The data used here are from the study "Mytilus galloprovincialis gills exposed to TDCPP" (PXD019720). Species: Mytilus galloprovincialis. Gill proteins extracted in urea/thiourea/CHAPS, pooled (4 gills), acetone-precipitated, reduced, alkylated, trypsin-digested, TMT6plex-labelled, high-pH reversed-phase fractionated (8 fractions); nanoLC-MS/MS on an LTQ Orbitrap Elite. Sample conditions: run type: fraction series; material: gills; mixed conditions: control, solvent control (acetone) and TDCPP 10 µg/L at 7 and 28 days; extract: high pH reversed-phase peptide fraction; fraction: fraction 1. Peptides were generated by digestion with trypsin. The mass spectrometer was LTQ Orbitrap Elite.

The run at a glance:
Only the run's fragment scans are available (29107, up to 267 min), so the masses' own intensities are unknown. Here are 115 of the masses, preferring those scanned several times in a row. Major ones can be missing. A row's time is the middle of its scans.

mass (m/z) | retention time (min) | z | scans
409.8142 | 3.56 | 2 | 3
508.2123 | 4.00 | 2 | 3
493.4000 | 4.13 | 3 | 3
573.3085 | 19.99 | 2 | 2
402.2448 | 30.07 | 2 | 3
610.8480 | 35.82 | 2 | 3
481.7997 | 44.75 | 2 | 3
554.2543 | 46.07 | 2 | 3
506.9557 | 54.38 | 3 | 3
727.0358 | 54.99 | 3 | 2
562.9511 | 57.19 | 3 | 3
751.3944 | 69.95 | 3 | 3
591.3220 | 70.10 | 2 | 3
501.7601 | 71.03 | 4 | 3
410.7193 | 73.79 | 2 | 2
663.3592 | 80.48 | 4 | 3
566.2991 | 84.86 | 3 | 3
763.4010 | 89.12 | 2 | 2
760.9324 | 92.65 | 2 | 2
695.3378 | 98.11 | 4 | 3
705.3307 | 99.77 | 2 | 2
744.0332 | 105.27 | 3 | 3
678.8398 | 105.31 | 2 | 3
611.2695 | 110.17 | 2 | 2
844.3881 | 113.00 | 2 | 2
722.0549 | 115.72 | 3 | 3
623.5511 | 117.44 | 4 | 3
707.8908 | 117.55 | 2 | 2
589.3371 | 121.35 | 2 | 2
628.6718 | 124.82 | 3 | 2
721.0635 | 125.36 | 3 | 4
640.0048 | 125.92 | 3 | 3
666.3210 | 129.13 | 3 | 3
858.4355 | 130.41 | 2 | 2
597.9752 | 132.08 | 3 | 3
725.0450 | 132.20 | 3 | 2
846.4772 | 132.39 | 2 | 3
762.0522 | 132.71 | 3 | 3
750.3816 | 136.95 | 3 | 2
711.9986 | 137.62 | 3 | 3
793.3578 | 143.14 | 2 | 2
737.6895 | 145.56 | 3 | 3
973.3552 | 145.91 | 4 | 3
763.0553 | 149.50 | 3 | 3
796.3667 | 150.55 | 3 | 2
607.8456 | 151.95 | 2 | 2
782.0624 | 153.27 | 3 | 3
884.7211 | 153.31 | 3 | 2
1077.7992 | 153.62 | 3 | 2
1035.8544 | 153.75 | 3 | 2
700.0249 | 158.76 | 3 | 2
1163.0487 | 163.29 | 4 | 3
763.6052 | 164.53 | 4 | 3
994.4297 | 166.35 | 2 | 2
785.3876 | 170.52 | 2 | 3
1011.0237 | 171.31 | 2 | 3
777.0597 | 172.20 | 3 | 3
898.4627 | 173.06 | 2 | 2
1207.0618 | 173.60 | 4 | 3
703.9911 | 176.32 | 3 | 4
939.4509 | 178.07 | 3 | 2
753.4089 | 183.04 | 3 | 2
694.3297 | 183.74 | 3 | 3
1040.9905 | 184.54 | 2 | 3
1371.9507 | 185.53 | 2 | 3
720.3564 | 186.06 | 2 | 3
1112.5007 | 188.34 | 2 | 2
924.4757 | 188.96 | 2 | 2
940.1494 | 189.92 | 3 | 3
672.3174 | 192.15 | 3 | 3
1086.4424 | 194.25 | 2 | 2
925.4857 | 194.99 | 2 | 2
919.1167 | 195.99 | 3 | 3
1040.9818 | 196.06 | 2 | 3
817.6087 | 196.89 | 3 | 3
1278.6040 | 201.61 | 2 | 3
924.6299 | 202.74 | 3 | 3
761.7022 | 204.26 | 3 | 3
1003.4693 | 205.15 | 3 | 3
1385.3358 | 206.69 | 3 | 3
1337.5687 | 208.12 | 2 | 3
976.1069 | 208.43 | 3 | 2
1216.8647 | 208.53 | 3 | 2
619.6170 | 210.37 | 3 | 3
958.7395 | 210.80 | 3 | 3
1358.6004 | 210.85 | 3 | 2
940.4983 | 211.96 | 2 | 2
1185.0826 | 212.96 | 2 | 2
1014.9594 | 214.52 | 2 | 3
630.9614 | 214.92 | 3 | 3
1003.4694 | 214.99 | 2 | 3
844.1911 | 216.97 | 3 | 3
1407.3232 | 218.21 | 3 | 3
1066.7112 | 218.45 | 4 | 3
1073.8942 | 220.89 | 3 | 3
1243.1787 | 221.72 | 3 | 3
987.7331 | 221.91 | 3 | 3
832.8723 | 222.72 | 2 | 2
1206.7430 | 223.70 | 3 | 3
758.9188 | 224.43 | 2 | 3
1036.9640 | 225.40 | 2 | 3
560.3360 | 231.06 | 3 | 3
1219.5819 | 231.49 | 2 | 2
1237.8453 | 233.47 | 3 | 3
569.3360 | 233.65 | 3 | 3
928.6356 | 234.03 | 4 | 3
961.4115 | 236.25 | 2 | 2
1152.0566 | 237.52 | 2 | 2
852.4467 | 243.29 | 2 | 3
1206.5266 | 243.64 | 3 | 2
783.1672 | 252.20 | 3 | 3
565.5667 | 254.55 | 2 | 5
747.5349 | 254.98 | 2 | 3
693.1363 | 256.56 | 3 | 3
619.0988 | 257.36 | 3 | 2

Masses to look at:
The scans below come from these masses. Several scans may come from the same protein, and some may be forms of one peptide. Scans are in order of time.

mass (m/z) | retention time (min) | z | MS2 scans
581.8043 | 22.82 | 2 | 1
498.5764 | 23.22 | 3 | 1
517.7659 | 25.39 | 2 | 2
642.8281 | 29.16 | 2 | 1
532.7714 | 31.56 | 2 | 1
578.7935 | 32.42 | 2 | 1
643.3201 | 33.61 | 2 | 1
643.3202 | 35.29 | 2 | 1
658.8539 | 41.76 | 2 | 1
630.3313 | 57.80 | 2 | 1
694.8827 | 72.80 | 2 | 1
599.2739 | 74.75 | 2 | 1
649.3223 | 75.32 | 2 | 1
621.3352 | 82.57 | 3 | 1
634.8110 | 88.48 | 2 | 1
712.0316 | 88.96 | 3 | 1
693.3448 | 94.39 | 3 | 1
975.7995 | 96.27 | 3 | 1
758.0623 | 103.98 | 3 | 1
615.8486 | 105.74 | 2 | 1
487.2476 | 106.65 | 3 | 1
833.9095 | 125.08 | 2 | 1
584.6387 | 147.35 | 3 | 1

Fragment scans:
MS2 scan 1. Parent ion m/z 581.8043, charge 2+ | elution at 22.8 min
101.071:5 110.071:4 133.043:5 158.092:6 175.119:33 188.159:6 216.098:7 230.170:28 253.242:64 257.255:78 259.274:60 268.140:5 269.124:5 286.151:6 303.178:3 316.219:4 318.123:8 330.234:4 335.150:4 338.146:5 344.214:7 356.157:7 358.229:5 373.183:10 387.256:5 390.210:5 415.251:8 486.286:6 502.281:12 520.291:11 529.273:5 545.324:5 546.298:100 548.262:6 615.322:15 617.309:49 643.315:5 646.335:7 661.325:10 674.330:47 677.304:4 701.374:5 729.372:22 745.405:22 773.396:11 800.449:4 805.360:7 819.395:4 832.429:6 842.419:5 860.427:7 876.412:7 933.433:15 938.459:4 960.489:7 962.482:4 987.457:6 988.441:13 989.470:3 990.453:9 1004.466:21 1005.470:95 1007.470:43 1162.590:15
Assigned peaks: 175.119 y1, 303.178 y2, 390.210 y3, 546.298 y5, 661.325 y6, 819.395 y8, 876.412 y9, 344.214 b2, 415.251 b3, 502.281 b4, 617.309 b5, 674.330 b6, 773.396 b7, 860.427 b8, 158.092 y1-NH3, 286.151 y2-NH3, 373.183 y3-NH3, 529.273 y5-NH3, 643.315 y6-H2O, 842.419 b8-H2O, 316.219 a2, 387.256 a3, 646.335 a6, 745.405 a7, 832.429 a8, 216.098 internal GAS, 101.071 immonium Q, 230.170 cleaved tag
Proposed peptides: {"(tmt)-GGASN(deam)GVSQR": "99%"}

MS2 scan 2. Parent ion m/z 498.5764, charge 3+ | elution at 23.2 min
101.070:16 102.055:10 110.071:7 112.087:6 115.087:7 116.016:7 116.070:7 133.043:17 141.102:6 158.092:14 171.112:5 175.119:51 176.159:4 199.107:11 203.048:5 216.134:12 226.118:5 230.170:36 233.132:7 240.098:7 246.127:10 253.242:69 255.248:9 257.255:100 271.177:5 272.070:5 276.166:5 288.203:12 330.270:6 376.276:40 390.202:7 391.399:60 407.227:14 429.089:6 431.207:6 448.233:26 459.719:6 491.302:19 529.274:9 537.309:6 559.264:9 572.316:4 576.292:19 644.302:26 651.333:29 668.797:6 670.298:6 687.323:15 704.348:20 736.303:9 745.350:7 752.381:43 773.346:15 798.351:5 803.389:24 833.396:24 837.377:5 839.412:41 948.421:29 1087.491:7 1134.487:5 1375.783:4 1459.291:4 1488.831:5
Assigned peaks: 175.119 y1, 288.203 y2, 448.233 y3, 576.292 y4, 704.348 y5, 833.396 y6, 948.421 y7, 390.202 b1, 459.719 b5++, 158.092 y1-NH3, 271.177 y2-NH3, 431.207 y3-NH3, 559.264 y4-NH3, 687.323 y5-NH3, 1087.491 y8-NH3, 529.274 b2-NH3, 644.302 b3-NH3, 773.346 b4-NH3, 101.070 immonium Q, 102.055 immonium E, 112.087 immonium R-NH3, 133.043 immonium C(cam), 230.170 cleaved tag
Proposed peptides: {"(tmt)-C(cam)RDEQQC(cam)IR": "99%"}

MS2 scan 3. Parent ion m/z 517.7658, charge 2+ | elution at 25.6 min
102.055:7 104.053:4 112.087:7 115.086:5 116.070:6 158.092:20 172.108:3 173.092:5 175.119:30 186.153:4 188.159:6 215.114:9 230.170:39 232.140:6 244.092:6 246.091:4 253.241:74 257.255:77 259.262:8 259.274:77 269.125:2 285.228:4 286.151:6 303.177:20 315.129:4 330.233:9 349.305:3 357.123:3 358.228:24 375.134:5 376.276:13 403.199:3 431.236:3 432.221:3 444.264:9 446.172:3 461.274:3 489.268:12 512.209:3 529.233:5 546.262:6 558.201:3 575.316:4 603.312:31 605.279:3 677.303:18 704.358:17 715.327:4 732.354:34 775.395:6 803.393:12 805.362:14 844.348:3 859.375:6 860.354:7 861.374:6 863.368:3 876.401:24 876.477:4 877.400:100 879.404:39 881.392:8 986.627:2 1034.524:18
Assigned peaks: 175.119 y1, 232.140 y2, 303.177 y3, 432.221 y4, 546.262 y5, 677.303 y6, 358.228 b1, 489.268 b2, 603.312 b3, 732.354 b4, 803.393 b5, 158.092 y1-NH3, 215.114 y2-NH3, 286.151 y3-NH3, 529.233 y5-NH3, 715.327 b4-NH3, 330.233 a1, 461.274 a2, 575.316 a3, 704.358 a4, 775.395 a5, 1034.524 parent, 315.129 internal NEA, 357.123 internal MNE-H2O, 375.134 internal MNE, 446.172 internal MNEA, 102.055 immonium E, 104.053 immonium M, 112.087 immonium R-NH3, 230.170 cleaved tag
Proposed peptides: {"(tmt)-QMNEAGR": "99%"}

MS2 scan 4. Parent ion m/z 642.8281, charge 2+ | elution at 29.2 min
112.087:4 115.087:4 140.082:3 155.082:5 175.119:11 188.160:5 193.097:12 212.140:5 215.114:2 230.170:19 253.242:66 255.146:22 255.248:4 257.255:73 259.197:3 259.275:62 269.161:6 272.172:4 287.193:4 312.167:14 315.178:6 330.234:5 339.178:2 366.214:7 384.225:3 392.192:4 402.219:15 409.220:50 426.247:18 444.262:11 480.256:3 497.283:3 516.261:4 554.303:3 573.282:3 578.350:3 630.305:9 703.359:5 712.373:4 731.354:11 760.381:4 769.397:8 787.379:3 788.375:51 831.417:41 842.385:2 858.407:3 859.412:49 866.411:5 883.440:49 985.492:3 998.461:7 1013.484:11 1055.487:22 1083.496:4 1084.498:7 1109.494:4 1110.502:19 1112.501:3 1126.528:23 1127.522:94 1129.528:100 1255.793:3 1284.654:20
Assigned peaks: 175.119 y1, 272.172 y2, 426.247 y4, 497.283 y5, 554.303 y6, 712.373 y8, 769.397 y9, 883.440 y10, 998.461 y11, 287.193 b1, 402.219 b2, 516.261 b3, 573.282 b4, 630.305 b5, 731.354 b6, 788.375 b7, 859.412 b8, 1013.484 b10, 255.146 y2-NH3, 312.167 y3-NH3, 409.220 y4-NH3, 480.256 y5-NH3, 866.411 y10-NH3, 842.385 b8-NH3, 259.197 a1, 703.359 a6, 760.381 a7, 831.417 a8, 985.492 a10, 1284.654 parent, 112.087 immonium R-NH3, 230.170 cleaved tag
Proposed peptides: {"(tmt)-GDNGGTGAPGPR": "99%"}

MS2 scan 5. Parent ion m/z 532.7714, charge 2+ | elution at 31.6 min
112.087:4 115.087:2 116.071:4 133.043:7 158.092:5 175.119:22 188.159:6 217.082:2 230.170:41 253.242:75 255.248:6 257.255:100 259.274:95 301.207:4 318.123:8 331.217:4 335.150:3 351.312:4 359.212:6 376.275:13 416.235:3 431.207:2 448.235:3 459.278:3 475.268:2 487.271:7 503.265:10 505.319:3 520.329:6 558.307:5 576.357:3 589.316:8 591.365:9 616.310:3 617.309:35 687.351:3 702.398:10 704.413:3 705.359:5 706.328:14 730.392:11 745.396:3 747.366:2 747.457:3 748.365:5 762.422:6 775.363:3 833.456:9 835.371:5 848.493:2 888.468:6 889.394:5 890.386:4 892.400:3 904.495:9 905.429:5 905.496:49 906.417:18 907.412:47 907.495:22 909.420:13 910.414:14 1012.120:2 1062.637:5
Assigned peaks: 175.119 y1, 335.150 y2, 448.235 y3, 706.328 y6, 359.212 b1, 416.235 b2, 503.265 b3, 617.309 b4, 730.392 b5, 158.092 y1-NH3, 318.123 y2-NH3, 431.207 y3-NH3, 331.217 a1, 475.268 a3, 589.316 a4, 702.398 a5, 112.087 immonium R-NH3, 133.043 immonium C(cam), 230.170 cleaved tag
Proposed peptides: {"(tmt)-EGSNLC(cam)R": "98%"}

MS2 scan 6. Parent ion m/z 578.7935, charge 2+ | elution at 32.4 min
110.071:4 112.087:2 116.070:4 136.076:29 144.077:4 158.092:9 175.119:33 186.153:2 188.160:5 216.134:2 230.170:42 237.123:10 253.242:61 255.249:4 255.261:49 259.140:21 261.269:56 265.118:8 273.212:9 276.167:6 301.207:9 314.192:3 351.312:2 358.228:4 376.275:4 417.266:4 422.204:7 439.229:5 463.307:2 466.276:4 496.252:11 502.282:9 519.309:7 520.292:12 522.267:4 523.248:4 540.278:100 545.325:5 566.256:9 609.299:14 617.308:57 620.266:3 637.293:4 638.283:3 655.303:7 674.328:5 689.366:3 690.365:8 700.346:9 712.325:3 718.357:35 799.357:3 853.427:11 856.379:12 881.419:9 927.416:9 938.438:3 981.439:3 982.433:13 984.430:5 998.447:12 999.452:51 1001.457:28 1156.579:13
Assigned peaks: 175.119 y1, 276.167 y2, 439.229 y3, 540.278 y4, 655.303 y5, 712.325 y6, 799.357 y7, 856.379 y8, 301.207 b1, 358.228 b2, 502.282 b4, 617.308 b5, 718.357 b6, 881.419 b7, 158.092 y1-NH3, 259.140 y2-NH3, 422.204 y3-NH3, 522.267 y4-H2O, 523.248 y4-NH3, 637.293 y5-H2O, 638.283 y5-NH3, 700.346 b6-H2O, 273.212 a1, 417.266 a3, 690.365 a6, 853.427 a7, 1156.579 parent, 237.123 internal TY-CO, 265.118 internal TY, 112.087 immonium R-NH3, 136.076 immonium Y, 230.170 cleaved tag
Proposed peptides: {"(tmt)-AGSGN(deam)TYTR": "99%"}

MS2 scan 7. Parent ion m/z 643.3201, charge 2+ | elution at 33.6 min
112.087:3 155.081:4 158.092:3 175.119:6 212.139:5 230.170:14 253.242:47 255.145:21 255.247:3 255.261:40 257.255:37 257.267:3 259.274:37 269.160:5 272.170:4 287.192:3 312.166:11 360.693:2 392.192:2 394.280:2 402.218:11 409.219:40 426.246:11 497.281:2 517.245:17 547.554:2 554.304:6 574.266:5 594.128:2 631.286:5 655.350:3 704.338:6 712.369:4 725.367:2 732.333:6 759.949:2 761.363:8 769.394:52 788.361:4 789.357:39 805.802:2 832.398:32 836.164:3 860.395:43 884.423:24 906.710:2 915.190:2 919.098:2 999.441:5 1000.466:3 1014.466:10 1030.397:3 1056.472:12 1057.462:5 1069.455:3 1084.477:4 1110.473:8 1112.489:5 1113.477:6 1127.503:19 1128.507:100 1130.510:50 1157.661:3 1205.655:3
Against scan 4, this peptide measures about 0.98 Da heavier. Recurring here: scan 4's b2, y1, y2, y4, y5, y6, y8 and y9. Moved by the same mass: scan 4's b3 to 517.245, b4 to 574.266, b5 to 631.286, b6 to 732.333, b7 to 789.357.
Assigned peaks: 175.119 y1, 272.170 y2, 426.246 y4, 497.281 y5, 554.304 y6, 655.350 y7, 712.369 y8, 769.394 y9, 884.423 y10, 999.441 y11, 287.192 b1, 402.218 b2, 517.245 b3, 574.266 b4, 631.286 b5, 732.333 b6, 789.357 b7, 860.395 b8, 1014.466 b10, 158.092 y1-NH3, 255.145 y2-NH3, 312.166 y3-NH3, 409.219 y4-NH3, 704.338 a6, 761.363 a7, 832.398 a8, 112.087 immonium R-NH3, 230.170 cleaved tag
Proposed peptides: {"(tmt)-GDN(deam)GGTGAPGPR": "99%"}

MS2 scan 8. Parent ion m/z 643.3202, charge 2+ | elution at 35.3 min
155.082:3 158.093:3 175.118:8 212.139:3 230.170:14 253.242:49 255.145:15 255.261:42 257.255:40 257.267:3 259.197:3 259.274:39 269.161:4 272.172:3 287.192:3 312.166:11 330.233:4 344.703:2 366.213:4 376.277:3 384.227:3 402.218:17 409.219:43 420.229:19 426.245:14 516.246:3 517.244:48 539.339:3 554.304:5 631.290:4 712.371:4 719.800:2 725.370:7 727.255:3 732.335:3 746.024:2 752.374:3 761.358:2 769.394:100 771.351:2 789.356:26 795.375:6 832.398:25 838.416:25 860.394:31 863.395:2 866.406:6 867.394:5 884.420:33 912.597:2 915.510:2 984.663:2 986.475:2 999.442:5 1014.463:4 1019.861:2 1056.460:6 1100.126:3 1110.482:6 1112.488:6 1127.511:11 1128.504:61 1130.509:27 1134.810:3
Same precursor as scan 7, but 2 min later. The peaks in common include scan 7's y1, y2, y4, y6, y8, y9, y10 and y11.
Assigned peaks: 175.118 y1, 272.172 y2, 426.245 y4, 554.304 y6, 712.371 y8, 769.394 y9, 884.420 y10, 999.442 y11, 287.192 b1, 402.218 b2, 517.244 b3, 631.290 b5, 732.335 b6, 789.356 b7, 860.394 b8, 1014.463 b10, 158.093 y1-NH3, 255.145 y2-NH3, 312.166 y3-NH3, 409.219 y4-NH3, 752.374 y9-NH3, 866.406 y10-H2O, 867.394 y10-NH3, 771.351 b7-H2O, 259.197 a1, 761.358 a7, 832.398 a8, 986.475 a10, 155.082 internal PG, 230.170 cleaved tag
Proposed peptides: {"(tmt)-GDN(deam)GGTGAPGPR": "99%"}

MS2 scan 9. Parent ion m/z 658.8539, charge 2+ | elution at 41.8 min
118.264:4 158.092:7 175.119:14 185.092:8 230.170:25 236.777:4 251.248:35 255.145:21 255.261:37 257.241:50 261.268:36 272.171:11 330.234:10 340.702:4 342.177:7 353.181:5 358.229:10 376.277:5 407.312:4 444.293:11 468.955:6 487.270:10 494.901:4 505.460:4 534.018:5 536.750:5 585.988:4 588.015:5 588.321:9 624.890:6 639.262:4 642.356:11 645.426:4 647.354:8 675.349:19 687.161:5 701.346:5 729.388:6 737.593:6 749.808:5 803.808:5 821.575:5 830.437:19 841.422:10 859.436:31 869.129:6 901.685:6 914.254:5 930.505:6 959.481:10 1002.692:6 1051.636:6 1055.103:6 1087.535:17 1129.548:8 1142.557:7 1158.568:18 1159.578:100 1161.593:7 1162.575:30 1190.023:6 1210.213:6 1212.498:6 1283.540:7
Assigned peaks: 175.119 y1, 272.171 y2, 642.356 y6, 729.388 y7, 830.437 y8, 959.481 y9, 358.229 b1, 487.270 b2, 588.321 b3, 675.349 b4, 859.436 b6, 158.092 y1-NH3, 255.145 y2-NH3, 342.177 y3-NH3, 841.422 b6-H2O, 330.234 a1, 647.354 a4, 230.170 cleaved tag
Proposed peptides: {"(tmt)-QETSPSVSPR": "99%"}

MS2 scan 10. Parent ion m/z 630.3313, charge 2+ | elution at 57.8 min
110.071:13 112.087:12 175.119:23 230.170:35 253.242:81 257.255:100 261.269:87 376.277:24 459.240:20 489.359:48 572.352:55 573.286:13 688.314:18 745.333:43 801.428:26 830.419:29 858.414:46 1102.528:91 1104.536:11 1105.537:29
Assigned peaks: 175.119 y1, 572.352 y5, 801.428 y7, 459.240 b2, 573.286 b3, 688.314 b4, 745.333 b5, 858.414 b6, 830.419 a6, 112.087 immonium R-NH3, 230.170 cleaved tag
Proposed peptides: {"(tmt)-NDNDGLINR": "99%"}

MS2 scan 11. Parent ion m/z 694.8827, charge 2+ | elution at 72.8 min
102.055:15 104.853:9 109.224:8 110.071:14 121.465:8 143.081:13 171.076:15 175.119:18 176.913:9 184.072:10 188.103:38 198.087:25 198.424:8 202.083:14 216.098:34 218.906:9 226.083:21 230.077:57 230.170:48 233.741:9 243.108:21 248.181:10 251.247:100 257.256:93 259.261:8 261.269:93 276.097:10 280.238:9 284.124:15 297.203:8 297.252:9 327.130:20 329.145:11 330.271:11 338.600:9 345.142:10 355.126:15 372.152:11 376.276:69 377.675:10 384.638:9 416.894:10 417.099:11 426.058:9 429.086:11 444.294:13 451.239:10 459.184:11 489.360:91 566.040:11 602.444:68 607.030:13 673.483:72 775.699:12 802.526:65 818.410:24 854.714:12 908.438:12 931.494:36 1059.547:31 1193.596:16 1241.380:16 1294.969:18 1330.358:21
Assigned peaks: 376.276 y1, 489.360 y2, 602.444 y3, 673.483 y4, 802.526 y5, 216.098 b2, 345.142 b3, 459.184 b4, 198.087 b2-H2O, 327.130 b3-H2O, 188.103 a2, 329.145 internal QEA, 372.152 internal ENQ, 102.055 immonium E, 230.170 cleaved tag
Proposed peptides: {"NTENQEALLK(tmt)": "99%"}

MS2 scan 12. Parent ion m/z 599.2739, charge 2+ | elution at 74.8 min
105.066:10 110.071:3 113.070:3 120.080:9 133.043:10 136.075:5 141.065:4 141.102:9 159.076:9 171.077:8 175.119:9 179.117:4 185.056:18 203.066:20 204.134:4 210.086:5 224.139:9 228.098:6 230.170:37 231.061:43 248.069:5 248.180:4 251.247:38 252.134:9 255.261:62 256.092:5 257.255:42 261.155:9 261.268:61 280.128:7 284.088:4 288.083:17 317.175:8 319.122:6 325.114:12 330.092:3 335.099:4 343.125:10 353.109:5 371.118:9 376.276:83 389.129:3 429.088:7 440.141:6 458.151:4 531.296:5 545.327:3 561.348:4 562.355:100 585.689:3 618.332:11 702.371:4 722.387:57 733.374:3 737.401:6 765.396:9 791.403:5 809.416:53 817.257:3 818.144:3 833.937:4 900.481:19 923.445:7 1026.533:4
Assigned peaks: 376.276 y1, 562.355 y2, 722.387 y3, 809.416 y4, 231.061 b2, 288.083 b3, 389.129 b4, 545.327 y2-NH3, 791.403 y4-H2O, 371.118 b4-H2O, 458.151 b5-H2O, 203.066 a2, 141.065 internal GT-H2O, 159.076 internal GT, 248.069 internal SC(cam), 133.043 immonium C(cam), 230.170 cleaved tag
Proposed peptides: {"DDGTSC(cam)WK(tmt)": "99%"}

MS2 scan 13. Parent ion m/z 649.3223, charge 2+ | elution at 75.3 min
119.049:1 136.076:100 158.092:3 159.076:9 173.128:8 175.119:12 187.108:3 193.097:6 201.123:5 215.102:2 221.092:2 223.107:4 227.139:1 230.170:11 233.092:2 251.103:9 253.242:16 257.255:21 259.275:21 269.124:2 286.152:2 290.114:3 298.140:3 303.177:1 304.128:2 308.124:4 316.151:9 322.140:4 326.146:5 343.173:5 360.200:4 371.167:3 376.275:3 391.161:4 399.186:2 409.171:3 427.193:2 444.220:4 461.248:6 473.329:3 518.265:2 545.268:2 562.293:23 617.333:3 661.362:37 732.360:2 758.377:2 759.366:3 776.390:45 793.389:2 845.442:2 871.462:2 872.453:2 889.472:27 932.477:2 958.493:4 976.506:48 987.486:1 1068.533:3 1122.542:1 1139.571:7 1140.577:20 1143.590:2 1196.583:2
Assigned peaks: 175.119 y1, 303.177 y2, 360.200 y3, 461.248 y4, 562.293 y5, 661.362 y6, 776.390 y7, 889.472 y8, 976.506 y9, 1139.571 y10, 1196.583 y11, 159.076 b2, 322.140 b3, 409.171 b4, 158.092 y1-NH3, 286.152 y2-NH3, 343.173 y3-NH3, 444.220 y4-NH3, 545.268 y5-NH3, 758.377 y7-H2O, 759.366 y7-NH3, 871.462 y8-H2O, 872.453 y8-NH3, 958.493 y9-H2O, 1122.542 y10-NH3, 304.128 b3-H2O, 391.161 b4-H2O, 173.128 internal SL-CO, 187.108 internal DV-CO, 193.097 internal GY-CO, 201.123 internal SL, 215.102 internal DV, 221.092 internal GY, 223.107 internal YS-CO, 233.092 internal YS-H2O, 251.103 internal YS, 290.114 internal GYS-H2O, 298.140 internal SLD-H2O, 308.124 internal GYS, 316.151 internal SLD, 136.076 immonium Y
Proposed peptides: {"TGYSLDVTTGQR": "99%"}

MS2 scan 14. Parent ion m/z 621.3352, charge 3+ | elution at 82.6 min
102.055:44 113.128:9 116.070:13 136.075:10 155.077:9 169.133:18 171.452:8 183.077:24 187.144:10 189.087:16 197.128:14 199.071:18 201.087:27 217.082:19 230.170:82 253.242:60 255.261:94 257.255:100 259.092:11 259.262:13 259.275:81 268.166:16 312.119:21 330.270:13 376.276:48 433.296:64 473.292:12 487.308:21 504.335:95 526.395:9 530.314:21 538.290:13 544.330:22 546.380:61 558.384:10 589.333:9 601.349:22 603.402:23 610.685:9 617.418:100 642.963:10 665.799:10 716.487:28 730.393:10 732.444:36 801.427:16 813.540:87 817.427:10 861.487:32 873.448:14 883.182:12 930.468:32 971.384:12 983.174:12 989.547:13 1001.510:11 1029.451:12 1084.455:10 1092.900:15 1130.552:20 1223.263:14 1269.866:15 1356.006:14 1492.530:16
Assigned peaks: 376.276 y1, 504.335 y2, 603.402 y3, 732.444 y4, 861.487 y5, 989.547 y7, 201.087 b2, 873.448 b6, 930.468 b7, 1001.510 b8, 1130.552 b9, 487.308 y2-NH3, 183.077 b2-H2O, 312.119 b3-H2O, 530.314 internal DK(tmt)G, 544.330 internal ADK(tmt), 601.349 internal ADK(tmt)G, 102.055 immonium E, 230.170 cleaved tag
Proposed peptides: {"(ac)-ASEADK(tmt)GAEEVQK(tmt)": "99%"}

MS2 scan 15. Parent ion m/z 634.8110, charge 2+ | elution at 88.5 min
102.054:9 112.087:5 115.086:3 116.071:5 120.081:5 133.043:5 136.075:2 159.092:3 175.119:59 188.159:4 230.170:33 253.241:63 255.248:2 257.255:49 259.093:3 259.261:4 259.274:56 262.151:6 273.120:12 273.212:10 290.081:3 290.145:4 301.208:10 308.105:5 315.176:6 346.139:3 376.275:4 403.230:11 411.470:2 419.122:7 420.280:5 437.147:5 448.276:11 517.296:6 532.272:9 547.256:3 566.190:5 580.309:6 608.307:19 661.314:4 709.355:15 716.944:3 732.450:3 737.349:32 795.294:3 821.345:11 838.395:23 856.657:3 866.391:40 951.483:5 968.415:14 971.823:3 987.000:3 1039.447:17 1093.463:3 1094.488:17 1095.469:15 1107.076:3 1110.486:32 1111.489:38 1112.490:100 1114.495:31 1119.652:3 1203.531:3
Assigned peaks: 175.119 y1, 290.145 y2, 403.230 y3, 532.272 y4, 661.314 y5, 821.345 y6, 968.415 y7, 301.208 b1, 448.276 b2, 608.307 b3, 737.349 b4, 866.391 b5, 273.120 y2-NH3, 273.212 a1, 420.280 a2, 580.309 a3, 709.355 a4, 838.395 a5, 419.122 internal C(cam)EE, 437.147 internal FC(cam)E, 566.190 internal FC(cam)EE, 102.054 immonium E, 112.087 immonium R-NH3, 120.081 immonium F, 133.043 immonium C(cam), 230.170 cleaved tag
Proposed peptides: {"(tmt)-AFC(cam)EEIDR": "99%"}

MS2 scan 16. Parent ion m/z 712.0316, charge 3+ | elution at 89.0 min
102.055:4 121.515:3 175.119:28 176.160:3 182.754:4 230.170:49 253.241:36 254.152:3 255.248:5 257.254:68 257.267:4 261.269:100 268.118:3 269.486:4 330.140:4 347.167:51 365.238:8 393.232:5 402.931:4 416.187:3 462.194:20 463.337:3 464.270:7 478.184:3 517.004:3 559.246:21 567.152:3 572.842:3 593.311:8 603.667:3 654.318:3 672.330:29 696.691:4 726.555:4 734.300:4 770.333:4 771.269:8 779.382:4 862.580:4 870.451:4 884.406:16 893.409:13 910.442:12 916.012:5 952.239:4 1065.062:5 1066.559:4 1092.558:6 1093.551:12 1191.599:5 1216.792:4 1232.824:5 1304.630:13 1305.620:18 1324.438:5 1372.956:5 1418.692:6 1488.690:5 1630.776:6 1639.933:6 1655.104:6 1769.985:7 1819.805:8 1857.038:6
Assigned peaks: 175.119 y1, 347.167 y3, 462.194 y4, 559.246 y5, 672.330 y6, 884.406 y8, 393.232 b1, 464.270 b2, 593.311 b3, 779.382 b5, 330.140 y3-NH3, 654.318 y6-H2O, 770.333 y7-NH3, 365.238 a1, 102.055 immonium E, 230.170 cleaved tag
Proposed peptides: {"(tmt)-YAEGENK(tmt)PDLPN(deam)GDR": "99%"}

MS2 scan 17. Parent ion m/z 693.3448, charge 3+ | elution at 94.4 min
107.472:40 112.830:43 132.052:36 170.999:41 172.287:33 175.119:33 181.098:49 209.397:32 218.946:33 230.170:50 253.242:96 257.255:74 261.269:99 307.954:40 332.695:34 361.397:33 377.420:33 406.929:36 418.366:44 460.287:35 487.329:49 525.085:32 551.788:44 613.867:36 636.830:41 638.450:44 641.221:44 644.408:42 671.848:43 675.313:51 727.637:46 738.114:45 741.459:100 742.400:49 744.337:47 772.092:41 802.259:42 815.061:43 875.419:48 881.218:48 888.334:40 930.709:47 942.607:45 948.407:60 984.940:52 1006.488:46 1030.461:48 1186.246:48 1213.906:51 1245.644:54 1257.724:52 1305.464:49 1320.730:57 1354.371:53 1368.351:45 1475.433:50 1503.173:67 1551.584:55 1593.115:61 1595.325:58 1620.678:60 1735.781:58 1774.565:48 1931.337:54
Assigned peaks: 175.119 y1, 460.287 y4, 644.408 y6, 741.459 y7, 1245.644 y12, 675.313 b5, 948.407 b8, 744.337 b6-H2O, 230.170 cleaved tag
Proposed peptides: {"(tmt)-DDAGSSADSSNTPAIIATR": "90%"}

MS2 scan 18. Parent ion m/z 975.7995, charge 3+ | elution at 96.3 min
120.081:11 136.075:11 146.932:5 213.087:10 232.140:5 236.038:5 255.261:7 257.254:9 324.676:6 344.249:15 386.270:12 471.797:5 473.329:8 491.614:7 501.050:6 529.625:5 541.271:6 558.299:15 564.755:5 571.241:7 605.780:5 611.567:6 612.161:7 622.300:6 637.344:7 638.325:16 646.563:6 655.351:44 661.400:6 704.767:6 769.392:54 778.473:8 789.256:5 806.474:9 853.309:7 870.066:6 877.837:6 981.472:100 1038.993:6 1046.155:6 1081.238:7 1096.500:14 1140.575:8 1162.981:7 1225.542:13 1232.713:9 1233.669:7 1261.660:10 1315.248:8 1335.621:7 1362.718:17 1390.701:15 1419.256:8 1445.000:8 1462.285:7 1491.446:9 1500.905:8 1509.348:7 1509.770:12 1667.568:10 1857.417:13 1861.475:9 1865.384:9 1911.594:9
Assigned peaks: 232.140 y2, 558.299 y5, 655.351 y6, 769.392 y7, 981.472 y9, 1096.500 y10, 1225.542 y11, 386.270 b1, 806.474 b5, 1261.660 b9, 1390.701 b10, 541.271 y5-NH3, 637.344 y6-H2O, 638.325 y6-NH3, 778.473 a5, 1233.669 a9, 1362.718 a10, 213.087 internal DP, 120.081 immonium F, 136.075 immonium Y
Proposed peptides: {"(tmt)-RPPPEPTQEEFYEDPDNPPQTGR": "99%"}

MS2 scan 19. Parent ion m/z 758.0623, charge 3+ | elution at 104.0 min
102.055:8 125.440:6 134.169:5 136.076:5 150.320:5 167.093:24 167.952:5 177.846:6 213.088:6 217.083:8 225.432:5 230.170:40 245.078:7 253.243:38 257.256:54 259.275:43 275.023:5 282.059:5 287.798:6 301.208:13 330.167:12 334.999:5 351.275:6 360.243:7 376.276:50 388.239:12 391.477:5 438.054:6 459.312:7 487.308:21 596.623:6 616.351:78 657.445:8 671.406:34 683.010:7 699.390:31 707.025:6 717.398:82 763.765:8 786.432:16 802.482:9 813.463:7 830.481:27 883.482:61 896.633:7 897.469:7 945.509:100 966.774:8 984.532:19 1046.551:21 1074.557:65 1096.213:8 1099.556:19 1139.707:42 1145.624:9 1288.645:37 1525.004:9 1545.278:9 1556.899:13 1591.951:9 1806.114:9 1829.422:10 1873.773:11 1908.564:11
Assigned peaks: 376.276 y1, 671.406 y3, 786.432 y4, 883.482 y5, 984.532 y6, 1099.556 y7, 301.208 b1, 388.239 b2, 487.308 b3, 616.351 b4, 717.398 b5, 830.481 b6, 945.509 b7, 1074.557 b8, 1288.645 b10, 699.390 b5-H2O, 360.243 a2, 459.312 a3, 802.482 a6, 1046.551 a8, 213.088 internal PD, 217.083 internal DT, 245.078 internal DE, 330.167 internal VET, 102.055 immonium E, 230.170 cleaved tag
Proposed peptides: {"(tmt)-ASVETLDEVDTPDTH(cam)K(tmt)": "75%"}

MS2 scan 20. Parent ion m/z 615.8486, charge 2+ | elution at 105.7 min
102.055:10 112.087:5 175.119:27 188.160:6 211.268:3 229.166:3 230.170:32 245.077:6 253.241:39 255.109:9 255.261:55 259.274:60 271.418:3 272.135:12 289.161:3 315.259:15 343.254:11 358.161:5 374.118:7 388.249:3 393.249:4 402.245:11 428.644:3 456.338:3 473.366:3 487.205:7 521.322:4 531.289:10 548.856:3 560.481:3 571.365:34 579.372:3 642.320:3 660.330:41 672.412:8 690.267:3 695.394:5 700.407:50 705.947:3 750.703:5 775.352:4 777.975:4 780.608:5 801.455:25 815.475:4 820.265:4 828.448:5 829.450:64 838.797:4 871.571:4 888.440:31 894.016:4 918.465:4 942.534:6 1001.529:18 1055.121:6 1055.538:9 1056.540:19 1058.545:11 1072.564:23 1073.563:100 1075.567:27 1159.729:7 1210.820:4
Assigned peaks: 175.119 y1, 289.161 y2, 402.245 y3, 531.289 y4, 660.330 y5, 775.352 y6, 888.440 y7, 343.254 b1, 456.338 b2, 571.365 b3, 700.407 b4, 829.450 b5, 942.534 b6, 272.135 y2-NH3, 642.320 y5-H2O, 315.259 a1, 672.412 a4, 801.455 a5, 358.161 internal LDE, 374.118 internal DEE, 487.205 internal LDEE, 102.055 immonium E, 112.087 immonium R-NH3, 230.170 cleaved tag
Proposed peptides: {"(tmt)-LLDEEINR": "99%"}

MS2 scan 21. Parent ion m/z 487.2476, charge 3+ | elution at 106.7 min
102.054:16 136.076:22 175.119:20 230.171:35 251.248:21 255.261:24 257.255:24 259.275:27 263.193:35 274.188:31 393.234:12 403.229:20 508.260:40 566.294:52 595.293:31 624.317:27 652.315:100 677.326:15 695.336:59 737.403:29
Assigned peaks: 175.119 y1, 274.188 y2, 403.229 y3, 566.294 y4, 695.336 y5, 393.234 b1, 508.260 b2, 595.293 b3, 652.315 b4, 677.326 y5-H2O, 624.317 a4, 102.054 immonium E, 136.076 immonium Y, 230.171 cleaved tag
Proposed peptides: {"(tmt)-YDSGLEYEVR": "99%"}

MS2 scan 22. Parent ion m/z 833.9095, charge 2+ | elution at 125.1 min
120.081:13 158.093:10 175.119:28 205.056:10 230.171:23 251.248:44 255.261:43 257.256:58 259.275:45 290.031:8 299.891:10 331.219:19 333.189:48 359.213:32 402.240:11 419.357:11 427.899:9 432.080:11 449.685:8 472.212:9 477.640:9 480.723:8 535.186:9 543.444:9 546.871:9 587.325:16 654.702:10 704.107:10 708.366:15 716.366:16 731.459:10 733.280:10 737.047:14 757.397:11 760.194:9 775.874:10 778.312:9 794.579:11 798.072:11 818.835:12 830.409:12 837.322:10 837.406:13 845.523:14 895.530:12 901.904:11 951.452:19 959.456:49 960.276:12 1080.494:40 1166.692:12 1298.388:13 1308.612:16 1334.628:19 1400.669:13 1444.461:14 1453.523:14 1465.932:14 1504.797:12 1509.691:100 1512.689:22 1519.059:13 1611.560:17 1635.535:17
Assigned peaks: 175.119 y1, 333.189 y3, 708.366 y6, 837.406 y7, 951.452 y8, 1080.494 y9, 1308.612 y11, 359.213 b1, 587.325 b3, 716.366 b4, 830.409 b5, 959.456 b6, 1334.628 b9, 158.093 y1-NH3, 331.219 a1, 120.081 immonium F, 230.171 cleaved tag
Proposed peptides: {"(tmt)-EIDENEFIDASR": "99%"}

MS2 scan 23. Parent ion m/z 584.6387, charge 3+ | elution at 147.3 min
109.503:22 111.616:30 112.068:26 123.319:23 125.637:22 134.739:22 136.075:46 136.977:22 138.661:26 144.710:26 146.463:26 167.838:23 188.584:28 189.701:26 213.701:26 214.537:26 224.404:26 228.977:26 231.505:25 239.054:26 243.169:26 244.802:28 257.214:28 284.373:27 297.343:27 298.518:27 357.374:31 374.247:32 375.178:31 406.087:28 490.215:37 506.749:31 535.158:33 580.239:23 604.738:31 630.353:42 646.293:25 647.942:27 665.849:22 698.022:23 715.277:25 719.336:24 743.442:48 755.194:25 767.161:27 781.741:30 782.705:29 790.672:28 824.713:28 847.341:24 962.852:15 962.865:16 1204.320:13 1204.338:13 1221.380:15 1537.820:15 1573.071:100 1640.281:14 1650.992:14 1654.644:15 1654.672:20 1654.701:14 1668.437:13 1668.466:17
Assigned peaks: 630.353 y5, 743.442 y6, 646.293 b4, 136.075 immonium Y
Proposed peptides: {"(tmt)-ADDDTYVIVENLR": "90%"}

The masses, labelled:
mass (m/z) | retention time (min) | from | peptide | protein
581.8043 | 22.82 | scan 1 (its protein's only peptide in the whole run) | (tmt)-GGASN(deam)GVSQR | Cytochrome b561 domain-containing protein (A0A8B6HJA5) (rests on one peptide)
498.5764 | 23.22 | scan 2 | (tmt)-C(cam)RDEQQC(cam)IR | Uncharacterized protein (A0A8B6D441)
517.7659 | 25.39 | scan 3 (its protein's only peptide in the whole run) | (tmt)-QMNEAGR | Palmitoyl-protein thioesterase 1 (A0A8B6D6E2) (rests on one peptide)
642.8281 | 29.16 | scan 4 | (tmt)-GDNGGTGAPGPR | Uncharacterized protein (A0A8B6EZW5)
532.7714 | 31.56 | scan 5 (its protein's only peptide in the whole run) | (tmt)-EGSNLC(cam)R | Solute carrier family 44 (Choline transporter-like protein), member 1 (A0A8B6HK85) (rests on one peptide)
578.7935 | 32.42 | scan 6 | (tmt)-AGSGN(deam)TYTR | Short-chain collagen C4-like (A0A8B6FC70)
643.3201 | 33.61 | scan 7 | (tmt)-GDN(deam)GGTGAPGPR | Uncharacterized protein (A0A8B6EZW5)
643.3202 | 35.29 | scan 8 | (tmt)-GDN(deam)GGTGAPGPR | Uncharacterized protein (A0A8B6EZW5)
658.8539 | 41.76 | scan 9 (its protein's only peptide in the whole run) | (tmt)-QETSPSVSPR | Protein scribble (A0A8B6F0T3) (rests on one peptide)
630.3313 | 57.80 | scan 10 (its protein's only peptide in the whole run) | (tmt)-NDNDGLINR | Tubby-like protein (A0A8B6G6E4) (rests on one peptide)
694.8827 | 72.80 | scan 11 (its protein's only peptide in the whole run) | NTENQEALLK(tmt) | WW domain-containing oxidoreductase (A0A8B6EIP0) (rests on one peptide)
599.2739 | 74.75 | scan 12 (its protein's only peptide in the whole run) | DDGTSC(cam)WK(tmt) | Uncharacterized protein (A0A8B6DSF9) (rests on one peptide)
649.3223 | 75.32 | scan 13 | TGYSLDVTTGQR | Heterogeneous nuclear ribonucleoprotein R (A0A8B6EPK5)
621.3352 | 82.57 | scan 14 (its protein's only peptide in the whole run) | (ac)-ASEADK(tmt)GAEEVQK(tmt) | Tryptophan--tRNA ligase, cytoplasmic (A0A8B6CDT5) (rests on one peptide)
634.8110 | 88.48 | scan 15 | (tmt)-AFC(cam)EEIDR | Uncharacterized protein (A0A8B6EE40)
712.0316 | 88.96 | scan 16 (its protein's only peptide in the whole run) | (tmt)-YAEGENK(tmt)PDLPN(deam)GDR | VWFC domain-containing protein (A0A8B6EZH8) (rests on one peptide)
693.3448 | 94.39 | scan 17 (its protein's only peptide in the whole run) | (tmt)-DDAGSSADSSNTPAIIATR | Delta-aminolevulinic acid dehydratase (A0A8B6CCB2) (rests on one peptide)
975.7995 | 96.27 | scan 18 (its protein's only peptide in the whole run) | (tmt)-RPPPEPTQEEFYEDPDNPPQTGR | SAM domain-containing protein (A0A8B6DPV0) (rests on one peptide)
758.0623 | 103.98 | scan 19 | (tmt)-ASVETLDEVDTPDTH(cam)K(tmt) (uncertain) | Actin-modulator (A0A8B6E885), if the peptide is right
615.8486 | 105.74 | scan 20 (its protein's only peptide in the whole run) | (tmt)-LLDEEINR | Protein quaking (A0A8B6EVJ5) (rests on one peptide)
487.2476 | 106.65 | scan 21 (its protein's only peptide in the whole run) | (tmt)-YDSGLEYEVR | Transgelin (A0A8B6E9J1) (rests on one peptide)
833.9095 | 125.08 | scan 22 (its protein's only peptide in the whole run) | (tmt)-EIDENEFIDASR | Catenin alpha-like (A0A3L5TRQ9) (rests on one peptide)
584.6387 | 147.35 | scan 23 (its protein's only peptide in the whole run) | (tmt)-ADDDTYVIVENLR | Glycoprotein-N-acetylgalactosamine 3-beta-galactosyltransferase 1 (A0A8B6C8V9) (rests on one peptide)